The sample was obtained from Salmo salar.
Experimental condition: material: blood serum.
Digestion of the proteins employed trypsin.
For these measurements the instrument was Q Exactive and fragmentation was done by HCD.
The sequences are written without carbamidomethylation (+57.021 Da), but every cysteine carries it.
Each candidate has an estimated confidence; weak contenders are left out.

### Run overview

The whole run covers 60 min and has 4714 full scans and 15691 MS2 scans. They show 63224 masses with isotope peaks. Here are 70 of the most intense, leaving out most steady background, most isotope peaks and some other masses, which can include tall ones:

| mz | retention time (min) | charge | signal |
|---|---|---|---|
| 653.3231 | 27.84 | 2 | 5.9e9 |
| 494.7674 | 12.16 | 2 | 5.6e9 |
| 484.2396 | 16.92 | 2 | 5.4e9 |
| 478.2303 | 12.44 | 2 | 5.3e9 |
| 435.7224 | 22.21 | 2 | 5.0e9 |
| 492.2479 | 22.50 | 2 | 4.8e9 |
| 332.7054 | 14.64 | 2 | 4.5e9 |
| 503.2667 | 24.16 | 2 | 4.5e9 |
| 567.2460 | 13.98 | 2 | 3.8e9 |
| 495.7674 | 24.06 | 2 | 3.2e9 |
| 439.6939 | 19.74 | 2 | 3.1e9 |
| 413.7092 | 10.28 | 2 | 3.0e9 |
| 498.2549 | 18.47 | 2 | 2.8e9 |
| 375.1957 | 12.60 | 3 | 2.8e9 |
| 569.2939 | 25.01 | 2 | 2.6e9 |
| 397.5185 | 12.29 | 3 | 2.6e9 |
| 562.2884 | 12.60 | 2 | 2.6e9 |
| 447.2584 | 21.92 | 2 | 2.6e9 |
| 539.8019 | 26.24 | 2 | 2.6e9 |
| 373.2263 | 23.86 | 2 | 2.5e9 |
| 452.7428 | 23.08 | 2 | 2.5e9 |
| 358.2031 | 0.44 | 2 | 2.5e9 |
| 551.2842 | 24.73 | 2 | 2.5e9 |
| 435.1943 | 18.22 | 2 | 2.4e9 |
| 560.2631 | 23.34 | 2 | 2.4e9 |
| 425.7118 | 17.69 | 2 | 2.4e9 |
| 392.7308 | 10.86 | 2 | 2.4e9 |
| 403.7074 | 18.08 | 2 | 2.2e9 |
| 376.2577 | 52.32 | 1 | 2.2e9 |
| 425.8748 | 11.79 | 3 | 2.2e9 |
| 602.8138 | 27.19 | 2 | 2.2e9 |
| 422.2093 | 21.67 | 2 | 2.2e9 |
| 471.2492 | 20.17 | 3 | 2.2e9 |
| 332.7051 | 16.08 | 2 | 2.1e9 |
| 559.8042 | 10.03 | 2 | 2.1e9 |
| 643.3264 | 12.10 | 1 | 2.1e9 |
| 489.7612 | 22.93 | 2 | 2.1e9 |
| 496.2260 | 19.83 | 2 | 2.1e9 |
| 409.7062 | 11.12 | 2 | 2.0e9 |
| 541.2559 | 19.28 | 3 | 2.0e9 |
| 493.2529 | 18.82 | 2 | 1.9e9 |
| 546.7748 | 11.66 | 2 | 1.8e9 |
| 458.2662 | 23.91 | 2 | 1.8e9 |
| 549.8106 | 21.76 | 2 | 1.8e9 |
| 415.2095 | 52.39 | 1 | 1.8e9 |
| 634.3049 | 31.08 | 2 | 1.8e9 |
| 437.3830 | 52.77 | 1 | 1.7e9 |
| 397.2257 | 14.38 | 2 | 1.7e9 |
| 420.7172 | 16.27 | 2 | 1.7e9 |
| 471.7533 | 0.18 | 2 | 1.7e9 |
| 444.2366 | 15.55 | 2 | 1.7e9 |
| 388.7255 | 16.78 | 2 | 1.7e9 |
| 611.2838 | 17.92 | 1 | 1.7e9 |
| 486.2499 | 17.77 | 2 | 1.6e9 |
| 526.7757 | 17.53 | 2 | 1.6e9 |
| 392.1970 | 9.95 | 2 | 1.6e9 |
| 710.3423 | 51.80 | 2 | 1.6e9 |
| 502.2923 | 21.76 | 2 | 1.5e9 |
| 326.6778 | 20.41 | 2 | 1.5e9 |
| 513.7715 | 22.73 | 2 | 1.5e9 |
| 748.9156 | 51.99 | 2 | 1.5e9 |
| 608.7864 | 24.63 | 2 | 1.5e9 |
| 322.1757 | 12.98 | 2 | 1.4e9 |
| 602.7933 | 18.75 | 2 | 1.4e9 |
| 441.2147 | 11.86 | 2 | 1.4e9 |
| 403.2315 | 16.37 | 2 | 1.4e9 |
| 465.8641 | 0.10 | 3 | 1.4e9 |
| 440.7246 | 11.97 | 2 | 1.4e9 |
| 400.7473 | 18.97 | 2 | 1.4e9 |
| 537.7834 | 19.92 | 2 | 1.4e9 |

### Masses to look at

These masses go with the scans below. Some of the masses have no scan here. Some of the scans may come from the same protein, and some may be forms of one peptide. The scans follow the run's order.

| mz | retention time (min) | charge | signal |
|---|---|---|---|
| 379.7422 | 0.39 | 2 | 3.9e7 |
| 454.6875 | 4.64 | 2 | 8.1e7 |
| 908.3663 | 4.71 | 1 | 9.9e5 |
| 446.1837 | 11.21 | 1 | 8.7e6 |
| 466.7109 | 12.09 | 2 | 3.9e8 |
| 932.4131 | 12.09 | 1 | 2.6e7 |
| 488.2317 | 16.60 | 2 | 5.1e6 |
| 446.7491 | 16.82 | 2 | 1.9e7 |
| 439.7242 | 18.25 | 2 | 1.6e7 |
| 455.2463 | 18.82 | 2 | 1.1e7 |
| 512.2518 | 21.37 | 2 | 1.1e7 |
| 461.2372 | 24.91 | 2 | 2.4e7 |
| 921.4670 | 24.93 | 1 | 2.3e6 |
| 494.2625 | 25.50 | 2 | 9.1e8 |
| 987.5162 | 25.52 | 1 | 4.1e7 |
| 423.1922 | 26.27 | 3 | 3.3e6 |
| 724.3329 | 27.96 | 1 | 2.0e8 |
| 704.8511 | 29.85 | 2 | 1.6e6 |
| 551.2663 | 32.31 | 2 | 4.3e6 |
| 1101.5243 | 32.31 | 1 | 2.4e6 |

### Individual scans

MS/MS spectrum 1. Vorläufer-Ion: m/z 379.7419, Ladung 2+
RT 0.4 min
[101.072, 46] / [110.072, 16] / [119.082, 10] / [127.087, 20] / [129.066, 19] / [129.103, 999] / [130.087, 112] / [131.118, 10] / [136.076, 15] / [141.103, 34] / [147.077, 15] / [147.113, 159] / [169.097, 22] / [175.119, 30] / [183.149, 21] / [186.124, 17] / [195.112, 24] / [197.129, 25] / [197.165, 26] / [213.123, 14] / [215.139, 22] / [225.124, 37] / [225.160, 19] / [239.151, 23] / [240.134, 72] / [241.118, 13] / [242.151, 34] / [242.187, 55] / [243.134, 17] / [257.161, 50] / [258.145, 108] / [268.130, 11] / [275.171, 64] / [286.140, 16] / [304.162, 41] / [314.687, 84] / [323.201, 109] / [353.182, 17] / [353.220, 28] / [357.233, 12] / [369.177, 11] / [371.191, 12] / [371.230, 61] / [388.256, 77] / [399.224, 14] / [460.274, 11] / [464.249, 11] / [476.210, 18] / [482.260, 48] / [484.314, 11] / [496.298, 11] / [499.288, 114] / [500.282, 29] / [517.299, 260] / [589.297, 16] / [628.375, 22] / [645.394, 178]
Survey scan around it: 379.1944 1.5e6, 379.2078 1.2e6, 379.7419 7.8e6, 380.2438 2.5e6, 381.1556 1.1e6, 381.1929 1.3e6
Fragment annotation: 147.113 = y1 +K, 460.274 = y4 +ELA, 517.299 = y5 +G, 645.394 = y6 +K, 323.201 = y6^2, 242.187 = b2 +LK, 129.103 = y1-H2O, 130.087 = y1-NH3, 499.288 = y5-H2O, 314.687 = y6-NH3^2, 225.160 = b2-NH3, 371.230 = parent-NH3^2, 371.191 = GELA internal
Ranking:
  LKGELAK: very low, 30%
  KLGELAK: very low, 25%
  ILGSLQK: very low, 10%
  another sequence or form: very low, 35%

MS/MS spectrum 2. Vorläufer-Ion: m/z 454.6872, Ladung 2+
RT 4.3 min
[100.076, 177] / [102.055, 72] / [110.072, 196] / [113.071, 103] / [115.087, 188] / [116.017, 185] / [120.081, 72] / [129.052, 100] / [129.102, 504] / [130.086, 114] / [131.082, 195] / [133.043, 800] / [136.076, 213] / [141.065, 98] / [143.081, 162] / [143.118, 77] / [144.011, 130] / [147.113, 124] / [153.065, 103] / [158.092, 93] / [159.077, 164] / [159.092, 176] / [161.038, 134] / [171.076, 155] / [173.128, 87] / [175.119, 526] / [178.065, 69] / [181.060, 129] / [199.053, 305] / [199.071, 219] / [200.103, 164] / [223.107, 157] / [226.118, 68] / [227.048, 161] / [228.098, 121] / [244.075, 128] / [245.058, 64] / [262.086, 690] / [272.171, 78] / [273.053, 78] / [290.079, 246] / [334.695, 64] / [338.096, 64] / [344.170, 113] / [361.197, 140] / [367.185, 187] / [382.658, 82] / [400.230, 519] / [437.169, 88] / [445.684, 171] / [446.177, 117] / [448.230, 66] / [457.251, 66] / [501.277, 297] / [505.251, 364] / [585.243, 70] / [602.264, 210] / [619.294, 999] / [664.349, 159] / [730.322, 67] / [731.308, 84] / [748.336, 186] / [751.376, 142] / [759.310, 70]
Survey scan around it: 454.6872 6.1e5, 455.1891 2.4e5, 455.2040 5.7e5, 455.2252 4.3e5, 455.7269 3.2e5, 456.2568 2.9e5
Fragment annotation: 175.119 = y1 +R, 361.197 = y2 +W, 448.230 = y3 +S, 505.251 = y4 +G, 619.294 = y5 +N, 748.336 = y6 +E, 290.079 = b2 +CE, 158.092 = y1-NH3, 344.170 = y2-NH3, 602.264 = y5-NH3, 730.322 = y6-H2O, 731.308 = y6-NH3, 133.043 = a1, 262.086 = a2, 445.684 = parent-H2O^2, 446.177 = parent-NH3^2, 102.055 = imm(E), 159.092 = imm(W)
Ranking:
  CENGSWR: high, 99%

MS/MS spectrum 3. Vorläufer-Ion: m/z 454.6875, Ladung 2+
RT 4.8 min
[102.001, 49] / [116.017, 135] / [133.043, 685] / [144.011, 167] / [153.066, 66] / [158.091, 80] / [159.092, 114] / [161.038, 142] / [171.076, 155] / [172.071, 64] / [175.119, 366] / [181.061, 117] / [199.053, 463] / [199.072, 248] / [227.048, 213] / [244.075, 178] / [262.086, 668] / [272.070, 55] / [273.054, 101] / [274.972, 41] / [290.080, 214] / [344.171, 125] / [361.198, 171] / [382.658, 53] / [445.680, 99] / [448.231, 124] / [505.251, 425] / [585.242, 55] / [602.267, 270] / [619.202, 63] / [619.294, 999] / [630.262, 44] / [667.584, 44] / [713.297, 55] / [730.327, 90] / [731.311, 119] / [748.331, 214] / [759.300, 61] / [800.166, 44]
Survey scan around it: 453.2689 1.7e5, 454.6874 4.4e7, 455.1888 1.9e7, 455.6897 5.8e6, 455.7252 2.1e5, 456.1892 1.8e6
Same precursor as scan 2. Shared peaks include scan 2's b2, y1, y2, y3, y4, y5 and y6.
Fragment annotation: 175.119 = y1 +R, 361.198 = y2 +W, 448.231 = y3 +S, 505.251 = y4 +G, 619.294 = y5 +N, 748.331 = y6 +E, 290.080 = b2 +CE, 158.091 = y1-NH3, 344.171 = y2-NH3, 602.267 = y5-NH3, 730.327 = y6-H2O, 731.311 = y6-NH3, 272.070 = b2-H2O, 133.043 = a1, 262.086 = a2, 445.680 = parent-H2O^2, 172.071 = NG internal, 159.092 = imm(W)
Ranking:
  CENGSWR: high, 99%

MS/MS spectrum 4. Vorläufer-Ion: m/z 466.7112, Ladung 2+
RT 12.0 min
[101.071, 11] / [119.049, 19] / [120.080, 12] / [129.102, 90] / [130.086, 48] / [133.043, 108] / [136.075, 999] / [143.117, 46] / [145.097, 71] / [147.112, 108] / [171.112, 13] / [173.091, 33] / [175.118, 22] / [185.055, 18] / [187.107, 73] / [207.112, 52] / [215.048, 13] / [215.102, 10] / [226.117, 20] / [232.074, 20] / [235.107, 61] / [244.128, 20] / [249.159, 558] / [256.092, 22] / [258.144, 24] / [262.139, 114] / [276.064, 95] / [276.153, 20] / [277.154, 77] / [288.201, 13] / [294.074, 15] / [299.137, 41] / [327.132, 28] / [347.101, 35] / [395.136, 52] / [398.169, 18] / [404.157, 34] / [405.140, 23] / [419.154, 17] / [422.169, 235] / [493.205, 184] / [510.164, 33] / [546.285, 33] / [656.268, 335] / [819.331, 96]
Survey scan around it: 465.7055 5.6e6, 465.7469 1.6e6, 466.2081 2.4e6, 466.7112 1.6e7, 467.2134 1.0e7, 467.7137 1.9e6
Fragment annotation: 147.112 = y1 +K, 262.139 = y2 +D, 422.169 = y3 +C, 493.205 = y4 +A, 656.268 = y5 +Y, 819.331 = y6 +Y, 277.154 = b2 +LY, 129.102 = y1-H2O, 130.086 = y1-NH3, 244.128 = y2-H2O, 404.157 = y3-H2O, 405.140 = y3-NH3, 249.159 = a2, 207.112 = YA-CO internal, 232.074 = AC internal, 235.107 = YA internal, 276.064 = CD internal, 299.137 = YY-CO internal, 327.132 = YY internal, 347.101 = ACD internal, 395.136 = YAC internal, 398.169 = YYA internal, 510.164 = YACD internal, 133.043 = imm(C(cam)), 136.075 = imm(Y)
Ranking:
  LYYACDK: high, 99%

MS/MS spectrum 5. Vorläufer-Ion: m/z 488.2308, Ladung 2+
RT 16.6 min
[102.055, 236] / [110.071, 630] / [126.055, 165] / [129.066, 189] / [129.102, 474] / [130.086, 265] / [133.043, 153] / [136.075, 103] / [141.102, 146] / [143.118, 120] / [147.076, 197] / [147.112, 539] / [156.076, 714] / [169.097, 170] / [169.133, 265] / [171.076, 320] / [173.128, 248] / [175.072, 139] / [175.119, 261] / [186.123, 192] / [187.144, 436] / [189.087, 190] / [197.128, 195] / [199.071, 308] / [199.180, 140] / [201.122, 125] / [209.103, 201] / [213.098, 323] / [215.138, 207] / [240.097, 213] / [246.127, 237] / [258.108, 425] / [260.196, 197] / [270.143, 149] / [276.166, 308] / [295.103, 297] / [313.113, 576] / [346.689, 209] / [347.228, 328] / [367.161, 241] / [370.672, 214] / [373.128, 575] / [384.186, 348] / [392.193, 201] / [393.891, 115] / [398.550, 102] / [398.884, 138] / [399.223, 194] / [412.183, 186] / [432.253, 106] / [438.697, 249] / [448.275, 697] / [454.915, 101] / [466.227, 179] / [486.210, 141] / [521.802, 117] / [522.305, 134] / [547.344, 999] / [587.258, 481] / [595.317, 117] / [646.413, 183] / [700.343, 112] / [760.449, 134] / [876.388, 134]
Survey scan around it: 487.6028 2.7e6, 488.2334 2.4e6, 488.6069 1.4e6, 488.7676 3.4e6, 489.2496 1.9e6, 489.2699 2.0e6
Fragment annotation: 156.076 = y1 +H, 213.098 = y2 +G, 373.128 = y3 +C, 486.210 = y4 +I, 587.258 = y5 +T, 700.343 = y6 +I, 175.072 = b2 +SS, 392.193 = y7-H2O^2, 258.108 = b3-H2O, 147.076 = a2, 110.071 = imm(H), 133.043 = imm(C(cam))
Ranking:
  SSTITICGH: high, 99%

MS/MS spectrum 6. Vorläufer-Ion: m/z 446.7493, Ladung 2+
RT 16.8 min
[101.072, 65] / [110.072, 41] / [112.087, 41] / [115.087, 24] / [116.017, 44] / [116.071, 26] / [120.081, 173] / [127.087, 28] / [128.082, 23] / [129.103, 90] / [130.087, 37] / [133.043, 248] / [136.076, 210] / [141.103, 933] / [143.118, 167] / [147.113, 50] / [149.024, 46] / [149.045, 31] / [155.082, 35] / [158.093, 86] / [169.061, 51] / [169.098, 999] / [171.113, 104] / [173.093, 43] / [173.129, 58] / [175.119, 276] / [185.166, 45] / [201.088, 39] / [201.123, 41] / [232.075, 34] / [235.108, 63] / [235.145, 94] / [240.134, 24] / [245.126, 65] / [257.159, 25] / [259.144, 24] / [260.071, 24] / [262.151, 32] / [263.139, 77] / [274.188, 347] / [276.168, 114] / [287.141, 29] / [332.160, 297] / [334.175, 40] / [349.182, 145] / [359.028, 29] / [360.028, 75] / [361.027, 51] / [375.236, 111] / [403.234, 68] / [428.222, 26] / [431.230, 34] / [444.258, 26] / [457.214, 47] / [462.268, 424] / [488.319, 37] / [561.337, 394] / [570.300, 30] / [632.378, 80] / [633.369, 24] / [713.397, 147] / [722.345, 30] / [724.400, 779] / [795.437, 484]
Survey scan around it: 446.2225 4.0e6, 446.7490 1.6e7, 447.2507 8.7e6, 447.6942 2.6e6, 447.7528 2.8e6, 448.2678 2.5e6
Fragment annotation: 175.119 = y1 +R, 262.151 = y2 +S, 349.182 = y3 +S, 462.268 = y4 +L, 561.337 = y5 +V, 724.400 = y6 +Y, 795.437 = y7 +A, 169.098 = b2 +PA, 332.160 = b3 +Y, 431.230 = b4 +V, 158.093 = y1-NH3, 245.126 = y2-NH3, 444.258 = y4-H2O, 141.103 = a2, 403.234 = a4, 173.129 = LS-CO internal, 201.123 = LS internal, 235.108 = AY internal, 235.145 = YV-CO internal, 263.139 = YV internal, 334.175 = AYV internal, 112.087 = imm(R-NH3), 136.076 = imm(Y)
Ranking:
  PAYVLSSR: high, 99%

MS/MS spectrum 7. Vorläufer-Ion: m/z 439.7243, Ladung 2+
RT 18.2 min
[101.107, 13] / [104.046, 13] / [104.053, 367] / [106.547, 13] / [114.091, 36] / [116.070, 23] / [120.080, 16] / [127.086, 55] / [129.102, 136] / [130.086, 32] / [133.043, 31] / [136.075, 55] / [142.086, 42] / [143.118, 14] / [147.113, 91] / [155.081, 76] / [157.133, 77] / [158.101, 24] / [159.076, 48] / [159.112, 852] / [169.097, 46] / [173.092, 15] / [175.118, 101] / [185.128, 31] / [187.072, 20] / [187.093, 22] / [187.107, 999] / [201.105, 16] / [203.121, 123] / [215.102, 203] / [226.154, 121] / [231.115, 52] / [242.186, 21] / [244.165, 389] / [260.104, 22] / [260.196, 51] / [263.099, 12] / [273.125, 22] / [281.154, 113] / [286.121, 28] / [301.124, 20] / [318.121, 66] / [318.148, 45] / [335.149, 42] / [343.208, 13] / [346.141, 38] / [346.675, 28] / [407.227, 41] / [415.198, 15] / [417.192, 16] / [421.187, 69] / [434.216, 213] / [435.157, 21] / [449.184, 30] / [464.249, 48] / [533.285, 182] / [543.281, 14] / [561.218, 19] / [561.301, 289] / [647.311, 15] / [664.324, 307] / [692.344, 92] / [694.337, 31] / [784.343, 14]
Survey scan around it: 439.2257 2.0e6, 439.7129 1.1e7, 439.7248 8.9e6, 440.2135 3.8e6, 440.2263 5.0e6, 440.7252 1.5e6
Fragment annotation: 147.113 = y1 +K, 244.165 = y2 +P, 407.227 = y3 +Y, 464.249 = y4 +G, 561.301 = y5 +P, 281.154 = y5^2, 692.344 = y6 +M, 346.675 = y6^2, 187.107 = b2 +SV, 318.148 = b3 +M, 415.198 = b4 +P, 129.102 = y1-H2O, 130.086 = y1-NH3, 226.154 = y2-H2O, 169.097 = b2-H2O, 159.112 = a2, 127.086 = PG-CO internal, 155.081 = PG internal, 203.121 = VM-CO internal, 231.115 = VM internal, 286.121 = MPG internal, 449.184 = MPGY internal, 101.107 = imm(K), 104.053 = imm(M), 136.075 = imm(Y)
Ranking:
  SVMPGYPK: high, 99%
Further peaks fit a co-eluting peptide: DVMVVCR/2 at m/z 439.71, with 175.118 = y1, 215.102 = b2, 335.149 = y2, 346.141 = b3, 434.216 = y3, 533.285 = y4, 664.324 = y5

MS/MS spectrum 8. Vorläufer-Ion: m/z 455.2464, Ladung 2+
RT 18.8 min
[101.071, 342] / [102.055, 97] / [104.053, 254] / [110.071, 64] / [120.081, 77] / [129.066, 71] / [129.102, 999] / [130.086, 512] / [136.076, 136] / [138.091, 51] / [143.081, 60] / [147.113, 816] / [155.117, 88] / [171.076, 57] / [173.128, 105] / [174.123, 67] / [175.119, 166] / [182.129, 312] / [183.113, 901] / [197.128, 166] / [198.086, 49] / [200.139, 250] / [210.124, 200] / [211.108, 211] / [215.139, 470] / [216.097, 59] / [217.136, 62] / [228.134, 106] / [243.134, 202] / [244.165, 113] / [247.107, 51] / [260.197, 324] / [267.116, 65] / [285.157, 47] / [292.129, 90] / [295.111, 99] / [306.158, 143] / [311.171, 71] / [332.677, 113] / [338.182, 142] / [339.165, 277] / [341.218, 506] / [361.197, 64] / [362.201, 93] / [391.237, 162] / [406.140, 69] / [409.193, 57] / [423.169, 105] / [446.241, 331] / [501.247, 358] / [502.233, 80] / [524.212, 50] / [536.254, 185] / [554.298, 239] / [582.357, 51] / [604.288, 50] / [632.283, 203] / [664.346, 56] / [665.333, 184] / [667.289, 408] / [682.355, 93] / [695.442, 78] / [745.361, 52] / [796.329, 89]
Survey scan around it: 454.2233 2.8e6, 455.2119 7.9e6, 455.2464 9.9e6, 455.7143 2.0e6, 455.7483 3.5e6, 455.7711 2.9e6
Fragment annotation: 147.113 = y1 +K, 260.197 = y2 +I, 391.237 = y3 +M, 554.298 = y4 +Y, 682.355 = y5 +Q, 228.134 = b2 +QV, 129.102 = y1-H2O, 130.086 = y1-NH3, 665.333 = y5-NH3, 210.124 = b2-H2O, 211.108 = b2-NH3, 338.182 = b3-H2O, 339.165 = b3-NH3, 501.247 = b4-H2O, 502.233 = b4-NH3, 632.283 = b5-H2O, 745.361 = b6-H2O, 101.071 = a1, 200.139 = a2, 446.241 = parent-H2O^2, 267.116 = YM-CO internal, 292.129 = QY internal, 295.111 = YM internal, 423.169 = QYM internal, 536.254 = QYMI internal, 104.053 = imm(M), 136.076 = imm(Y)
Ranking:
  QVQYMIK: high, 99%

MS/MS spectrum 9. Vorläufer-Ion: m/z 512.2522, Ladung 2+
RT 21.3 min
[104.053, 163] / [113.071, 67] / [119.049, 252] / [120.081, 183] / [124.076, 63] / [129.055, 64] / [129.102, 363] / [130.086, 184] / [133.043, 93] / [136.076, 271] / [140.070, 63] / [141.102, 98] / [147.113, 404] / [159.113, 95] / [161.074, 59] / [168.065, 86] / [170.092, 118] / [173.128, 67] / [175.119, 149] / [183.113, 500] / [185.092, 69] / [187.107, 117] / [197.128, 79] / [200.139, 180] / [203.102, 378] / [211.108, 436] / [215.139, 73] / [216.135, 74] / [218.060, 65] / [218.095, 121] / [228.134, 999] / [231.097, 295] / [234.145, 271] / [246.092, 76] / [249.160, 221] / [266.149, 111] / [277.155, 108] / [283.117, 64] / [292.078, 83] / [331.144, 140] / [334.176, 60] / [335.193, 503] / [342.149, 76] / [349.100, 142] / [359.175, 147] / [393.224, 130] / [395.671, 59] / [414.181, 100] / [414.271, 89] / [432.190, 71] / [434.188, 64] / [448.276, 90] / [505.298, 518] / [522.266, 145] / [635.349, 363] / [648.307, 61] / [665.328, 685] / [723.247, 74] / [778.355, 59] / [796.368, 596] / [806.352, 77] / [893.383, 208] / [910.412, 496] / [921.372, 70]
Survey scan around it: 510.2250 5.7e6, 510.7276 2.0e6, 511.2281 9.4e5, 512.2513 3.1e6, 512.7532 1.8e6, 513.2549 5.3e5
Fragment annotation: 147.113 = y1 +K, 234.145 = y2 +S, 335.193 = y3 +T, 448.276 = y4 +L, 505.298 = y5 +G, 665.328 = y6 +C, 796.368 = y7 +M, 910.412 = y8 +N, 228.134 = b2 +IN, 359.175 = b3 +M, 129.102 = y1-H2O, 130.086 = y1-NH3, 216.135 = y2-H2O, 648.307 = y6-NH3, 778.355 = y7-H2O, 893.383 = y8-NH3, 211.108 = b2-NH3, 342.149 = b3-NH3, 200.139 = a2, 197.128 = LT-H2O internal, 215.139 = LT internal, 218.060 = CG internal, 218.095 = NM-CO internal, 246.092 = NM internal, 292.078 = MC internal, 331.144 = CGL internal, 349.100 = MCG internal, 432.190 = CGLT internal, 104.053 = imm(M), 133.043 = imm(C(cam))
Ranking:
  INMCGLTSK: high, 99%

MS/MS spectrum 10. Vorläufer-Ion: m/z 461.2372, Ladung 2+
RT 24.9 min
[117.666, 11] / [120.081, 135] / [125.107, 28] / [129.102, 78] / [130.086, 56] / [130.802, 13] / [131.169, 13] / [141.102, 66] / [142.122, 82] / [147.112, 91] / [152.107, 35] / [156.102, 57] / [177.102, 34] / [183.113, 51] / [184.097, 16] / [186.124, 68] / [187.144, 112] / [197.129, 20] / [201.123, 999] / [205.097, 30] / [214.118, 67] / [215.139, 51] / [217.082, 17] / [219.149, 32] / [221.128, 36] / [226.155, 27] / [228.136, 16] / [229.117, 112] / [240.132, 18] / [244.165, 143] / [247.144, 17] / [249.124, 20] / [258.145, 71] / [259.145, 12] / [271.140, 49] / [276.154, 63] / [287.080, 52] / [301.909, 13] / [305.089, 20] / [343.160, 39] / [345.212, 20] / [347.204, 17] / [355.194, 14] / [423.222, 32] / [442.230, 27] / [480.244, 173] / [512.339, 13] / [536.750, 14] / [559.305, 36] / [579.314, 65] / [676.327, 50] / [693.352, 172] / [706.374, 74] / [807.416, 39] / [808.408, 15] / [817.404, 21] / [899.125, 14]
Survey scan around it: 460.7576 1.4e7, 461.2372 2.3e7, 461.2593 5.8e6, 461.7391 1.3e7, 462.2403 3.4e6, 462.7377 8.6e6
Fragment annotation: 147.112 = y1 +K, 276.154 = y2 +E, 423.222 = y3 +F, 480.244 = y4 +G, 579.314 = y5 +V, 693.352 = y6 +N, 229.117 = b2 +DI, 343.160 = b3 +N, 442.230 = b4 +V, 129.102 = y1-H2O, 130.086 = y1-NH3, 258.145 = y2-H2O, 676.327 = y6-NH3, 201.123 = a2, 177.102 = GF-CO internal, 186.124 = NV-CO internal, 205.097 = GF internal, 214.118 = NV internal, 228.136 = IN internal, 271.140 = NVG internal, 120.081 = imm(F)
Ranking:
  DINVGFEK: high, 99%
Further peaks fit a co-eluting peptide: LTFVDTPK/2 at m/z 460.76, with 215.139 = b2, 244.165 = y2, 345.212 = y3, 559.305 = y5, 706.374 = y6, 807.416 = y7

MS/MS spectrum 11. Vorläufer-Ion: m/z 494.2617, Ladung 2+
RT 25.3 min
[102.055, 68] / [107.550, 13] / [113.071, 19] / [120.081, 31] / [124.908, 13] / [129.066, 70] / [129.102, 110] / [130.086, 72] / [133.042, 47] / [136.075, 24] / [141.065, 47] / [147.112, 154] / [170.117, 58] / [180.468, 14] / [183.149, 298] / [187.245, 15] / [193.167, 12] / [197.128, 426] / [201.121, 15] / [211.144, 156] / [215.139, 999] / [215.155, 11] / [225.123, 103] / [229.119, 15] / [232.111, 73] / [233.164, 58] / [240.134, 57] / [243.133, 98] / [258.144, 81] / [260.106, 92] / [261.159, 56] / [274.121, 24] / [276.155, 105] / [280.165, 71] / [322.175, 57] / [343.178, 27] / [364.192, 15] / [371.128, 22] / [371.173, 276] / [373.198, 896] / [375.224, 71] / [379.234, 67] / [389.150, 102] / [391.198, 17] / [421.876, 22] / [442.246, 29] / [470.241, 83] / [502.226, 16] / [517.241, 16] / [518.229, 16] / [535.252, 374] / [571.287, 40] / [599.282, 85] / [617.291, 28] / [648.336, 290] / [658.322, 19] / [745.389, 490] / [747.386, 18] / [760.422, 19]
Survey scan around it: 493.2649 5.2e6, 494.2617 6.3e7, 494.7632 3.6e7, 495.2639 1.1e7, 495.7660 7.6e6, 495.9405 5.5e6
Fragment annotation: 147.112 = y1 +K, 276.155 = y2 +E, 375.224 = y3 +V, 535.252 = y4 +C, 648.336 = y5 +L, 745.389 = y6 +P, 373.198 = y6^2, 243.133 = b2 +EL, 129.102 = y1-H2O, 130.086 = y1-NH3, 258.144 = y2-H2O, 517.241 = y4-H2O, 518.229 = y4-NH3, 364.192 = y6-H2O^2, 225.123 = b2-H2O, 322.175 = b3-H2O, 102.055 = a1, 215.139 = a2, 183.149 = LP-CO internal, 201.121 = VE-CO internal, 211.144 = LP internal, 229.119 = VE internal, 232.111 = CV-CO internal, 260.106 = CV internal, 274.121 = LC internal, 371.173 = PLC internal, 389.150 = CVE internal, 470.241 = PLCV internal, 599.282 = PLCVE internal, 133.042 = imm(C(cam))
Ranking:
  ELPLCVEK: high, 99%

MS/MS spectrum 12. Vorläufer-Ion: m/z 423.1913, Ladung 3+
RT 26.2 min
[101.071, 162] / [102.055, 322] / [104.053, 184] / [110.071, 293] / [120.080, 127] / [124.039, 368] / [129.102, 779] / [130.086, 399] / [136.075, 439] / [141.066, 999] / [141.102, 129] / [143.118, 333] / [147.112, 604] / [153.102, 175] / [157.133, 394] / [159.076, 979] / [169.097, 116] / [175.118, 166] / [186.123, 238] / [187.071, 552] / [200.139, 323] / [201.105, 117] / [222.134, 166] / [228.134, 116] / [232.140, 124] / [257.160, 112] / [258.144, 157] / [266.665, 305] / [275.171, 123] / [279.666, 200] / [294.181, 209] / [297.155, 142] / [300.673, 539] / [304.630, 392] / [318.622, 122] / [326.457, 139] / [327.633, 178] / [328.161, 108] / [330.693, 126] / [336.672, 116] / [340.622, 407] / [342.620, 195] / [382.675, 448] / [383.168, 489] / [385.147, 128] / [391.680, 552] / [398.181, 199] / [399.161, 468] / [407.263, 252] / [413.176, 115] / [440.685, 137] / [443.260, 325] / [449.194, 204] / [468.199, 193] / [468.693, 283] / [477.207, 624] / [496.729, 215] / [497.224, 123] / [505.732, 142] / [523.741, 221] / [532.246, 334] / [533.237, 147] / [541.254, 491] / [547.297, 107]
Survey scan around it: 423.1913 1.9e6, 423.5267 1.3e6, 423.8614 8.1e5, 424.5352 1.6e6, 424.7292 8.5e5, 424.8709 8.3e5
Fragment annotation: 147.112 = y1 +K, 275.171 = y2 +Q, 443.260 = y4 +PA, 222.134 = y4^2, 449.194 = y8^2, 505.732 = y9^2 +I, 541.254 = y10^2 +A, 187.071 = b2 +GE, 129.102 = y1-H2O, 130.086 = y1-NH3, 257.160 = y2-H2O, 258.144 = y2-NH3, 496.729 = y9-H2O^2, 497.224 = y9-NH3^2, 532.246 = y10-H2O^2, 159.076 = a2, 297.155 = PAQ internal, 101.071 = imm(Q), 102.055 = imm(E), 104.053 = imm(M)
Ranking:
  GEAIDGMIPAQK with a calcium ion in place of two protons (+37.947 Da) (unlocalised): fairly high, 90%

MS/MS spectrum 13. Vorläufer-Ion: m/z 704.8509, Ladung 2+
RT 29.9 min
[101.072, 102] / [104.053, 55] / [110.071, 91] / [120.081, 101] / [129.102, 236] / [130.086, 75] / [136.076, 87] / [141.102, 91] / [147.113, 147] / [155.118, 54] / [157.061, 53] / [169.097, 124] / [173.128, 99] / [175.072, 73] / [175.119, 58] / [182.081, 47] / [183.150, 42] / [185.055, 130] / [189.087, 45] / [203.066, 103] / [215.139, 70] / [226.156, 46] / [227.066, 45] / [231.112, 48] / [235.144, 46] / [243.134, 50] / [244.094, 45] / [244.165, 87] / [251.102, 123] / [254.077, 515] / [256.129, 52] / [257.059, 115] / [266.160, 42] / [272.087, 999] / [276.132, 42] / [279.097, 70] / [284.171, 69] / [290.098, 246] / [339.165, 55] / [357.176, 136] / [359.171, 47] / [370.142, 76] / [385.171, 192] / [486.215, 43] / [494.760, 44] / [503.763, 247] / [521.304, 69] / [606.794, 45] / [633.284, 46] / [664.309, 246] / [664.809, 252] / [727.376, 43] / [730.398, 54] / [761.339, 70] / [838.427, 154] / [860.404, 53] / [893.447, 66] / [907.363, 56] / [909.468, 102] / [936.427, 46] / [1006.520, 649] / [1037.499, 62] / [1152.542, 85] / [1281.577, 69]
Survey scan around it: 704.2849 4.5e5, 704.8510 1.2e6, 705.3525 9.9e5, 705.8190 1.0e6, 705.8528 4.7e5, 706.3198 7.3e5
Fragment annotation: 147.113 = y1 +K, 521.304 = y4 +FQV, 838.427 = y7 +STE, 909.468 = y8 +A, 1006.520 = y9 +P, 503.763 = y9^2, 203.066 = b2 +DS, 290.098 = b3 +S, 129.102 = y1-H2O, 130.086 = y1-NH3, 494.760 = y9-H2O^2, 185.055 = b2-H2O, 272.087 = b3-H2O, 385.171 = b4-H2O, 175.072 = a2, 141.102 = PA-CO internal, 169.097 = PA internal, 189.087 = ST internal, 256.129 = PAS internal, 276.132 = FQ internal, 357.176 = PAST internal, 486.215 = PASTE internal, 633.284 = PASTEF internal, 101.072 = imm(Q), 120.081 = imm(F)
Ranking:
  DSSIPASTEFQVK: high, 99%

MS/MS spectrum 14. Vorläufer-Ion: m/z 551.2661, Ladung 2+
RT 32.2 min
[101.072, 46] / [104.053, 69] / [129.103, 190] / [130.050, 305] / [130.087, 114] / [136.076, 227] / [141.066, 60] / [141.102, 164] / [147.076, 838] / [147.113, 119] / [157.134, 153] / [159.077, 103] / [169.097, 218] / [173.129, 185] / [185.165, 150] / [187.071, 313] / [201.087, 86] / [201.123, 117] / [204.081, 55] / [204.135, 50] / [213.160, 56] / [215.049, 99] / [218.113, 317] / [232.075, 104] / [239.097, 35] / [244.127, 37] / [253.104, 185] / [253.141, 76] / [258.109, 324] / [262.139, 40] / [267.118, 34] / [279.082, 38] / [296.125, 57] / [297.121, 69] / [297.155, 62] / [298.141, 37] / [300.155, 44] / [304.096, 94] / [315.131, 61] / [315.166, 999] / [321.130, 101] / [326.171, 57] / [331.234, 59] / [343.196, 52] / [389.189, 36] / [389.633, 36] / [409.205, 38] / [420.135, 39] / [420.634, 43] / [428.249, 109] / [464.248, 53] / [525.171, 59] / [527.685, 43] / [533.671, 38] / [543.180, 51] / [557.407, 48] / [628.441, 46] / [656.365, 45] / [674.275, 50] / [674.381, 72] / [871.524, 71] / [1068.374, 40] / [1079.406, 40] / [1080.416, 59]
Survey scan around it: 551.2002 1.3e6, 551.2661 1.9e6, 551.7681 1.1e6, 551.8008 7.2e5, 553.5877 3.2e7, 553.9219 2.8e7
Fragment annotation: 147.076 = y1 +Q, 218.113 = y2 +A, 315.166 = y3 +P, 428.249 = y4 +I, 187.071 = b2 +GE, 258.109 = b3 +A, 674.275 = b7, 130.050 = y1-NH3, 201.087 = y2-NH3, 297.155 = y3-H2O, 298.141 = y3-NH3, 159.077 = a2, 141.102 = PA-CO internal, 169.097 = PA internal, 300.155 = AID internal, 304.096 = DGM internal, 101.072 = imm(Q), 104.053 = imm(M)
Ranking:
  GEAIDGMIPAQ: high, 99%

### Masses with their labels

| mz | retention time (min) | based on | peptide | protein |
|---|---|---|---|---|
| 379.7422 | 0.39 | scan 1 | LKGELAK (only a guess) | - |
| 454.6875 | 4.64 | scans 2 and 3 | CENGSWR | Complement factor H-like (A0ABM3EHC4) |
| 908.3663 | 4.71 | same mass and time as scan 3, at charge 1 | CENGSWR | Complement factor H-like (A0ABM3EHC4) |
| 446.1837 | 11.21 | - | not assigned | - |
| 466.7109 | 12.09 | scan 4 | LYYACDK | Complement factor H-like (A0ABM3EHC4) |
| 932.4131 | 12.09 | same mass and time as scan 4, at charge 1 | LYYACDK | Complement factor H-like (A0ABM3EHC4) |
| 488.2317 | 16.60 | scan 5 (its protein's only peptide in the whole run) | SSTITICGH | Mucin-5AC isoform X1 (A0A1S3N849) (rests on one peptide) |
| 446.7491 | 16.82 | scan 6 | PAYVLSSR | a variant or close relative of ckm2 |
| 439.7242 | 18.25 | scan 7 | SVMPGYPK | Vitronectin (A0A1S3NSE7) |
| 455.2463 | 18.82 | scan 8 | QVQYMIK | Aspartate aminotransferase (A0ABM3CJZ4) |
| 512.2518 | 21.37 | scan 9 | INMCGLTSK | Aspartate aminotransferase (A0ABM3CJZ4) |
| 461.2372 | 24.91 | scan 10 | DINVGFEK | Vitronectin (A0A1S3NSE7) |
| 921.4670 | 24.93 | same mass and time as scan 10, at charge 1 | DINVGFEK | Vitronectin (A0A1S3NSE7) |
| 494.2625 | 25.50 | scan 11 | ELPLCVEK | Complement factor H-like (A0ABM3EHC4) |
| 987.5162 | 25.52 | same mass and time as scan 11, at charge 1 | ELPLCVEK | Complement factor H-like (A0ABM3EHC4) |
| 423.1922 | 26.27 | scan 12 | GEAIDGMIPAQK, carrying a calcium ion in place of two protons (+37.947 Da) at an undetermined site | ckm2 |
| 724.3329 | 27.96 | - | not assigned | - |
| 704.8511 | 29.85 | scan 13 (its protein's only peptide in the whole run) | DSSIPASTEFQVK | Contactin-1a (A0A1S3KRP3) (rests on one peptide) |
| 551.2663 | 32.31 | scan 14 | GEAIDGMIPAQ | ckm2 |
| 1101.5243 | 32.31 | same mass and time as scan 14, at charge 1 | GEAIDGMIPAQ | ckm2 |

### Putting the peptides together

- Scans 2, 3, 4 and 11: 3 peptides of Complement factor H-like (LOC106598656, A0ABM3EHC4). These scans cover residues 59-65 and 140-154 of its 1299 residues.
- Scans 6, 12 and 14: 3 peptides of creatine kinase (ckm2, B5DGP0) or of its close relatives.
- Scans 7 and 10: 2 peptides of Vitronectin (LOC106581031, A0A1S3NSE7). These scans cover residues 272-279 and 327-334 of its 680 residues.
- Scans 8 and 9: 2 peptides of Aspartate aminotransferase (LOC106564367, A0ABM3CJZ4). These scans cover residues 367-373 and 385-393 of its 410 residues.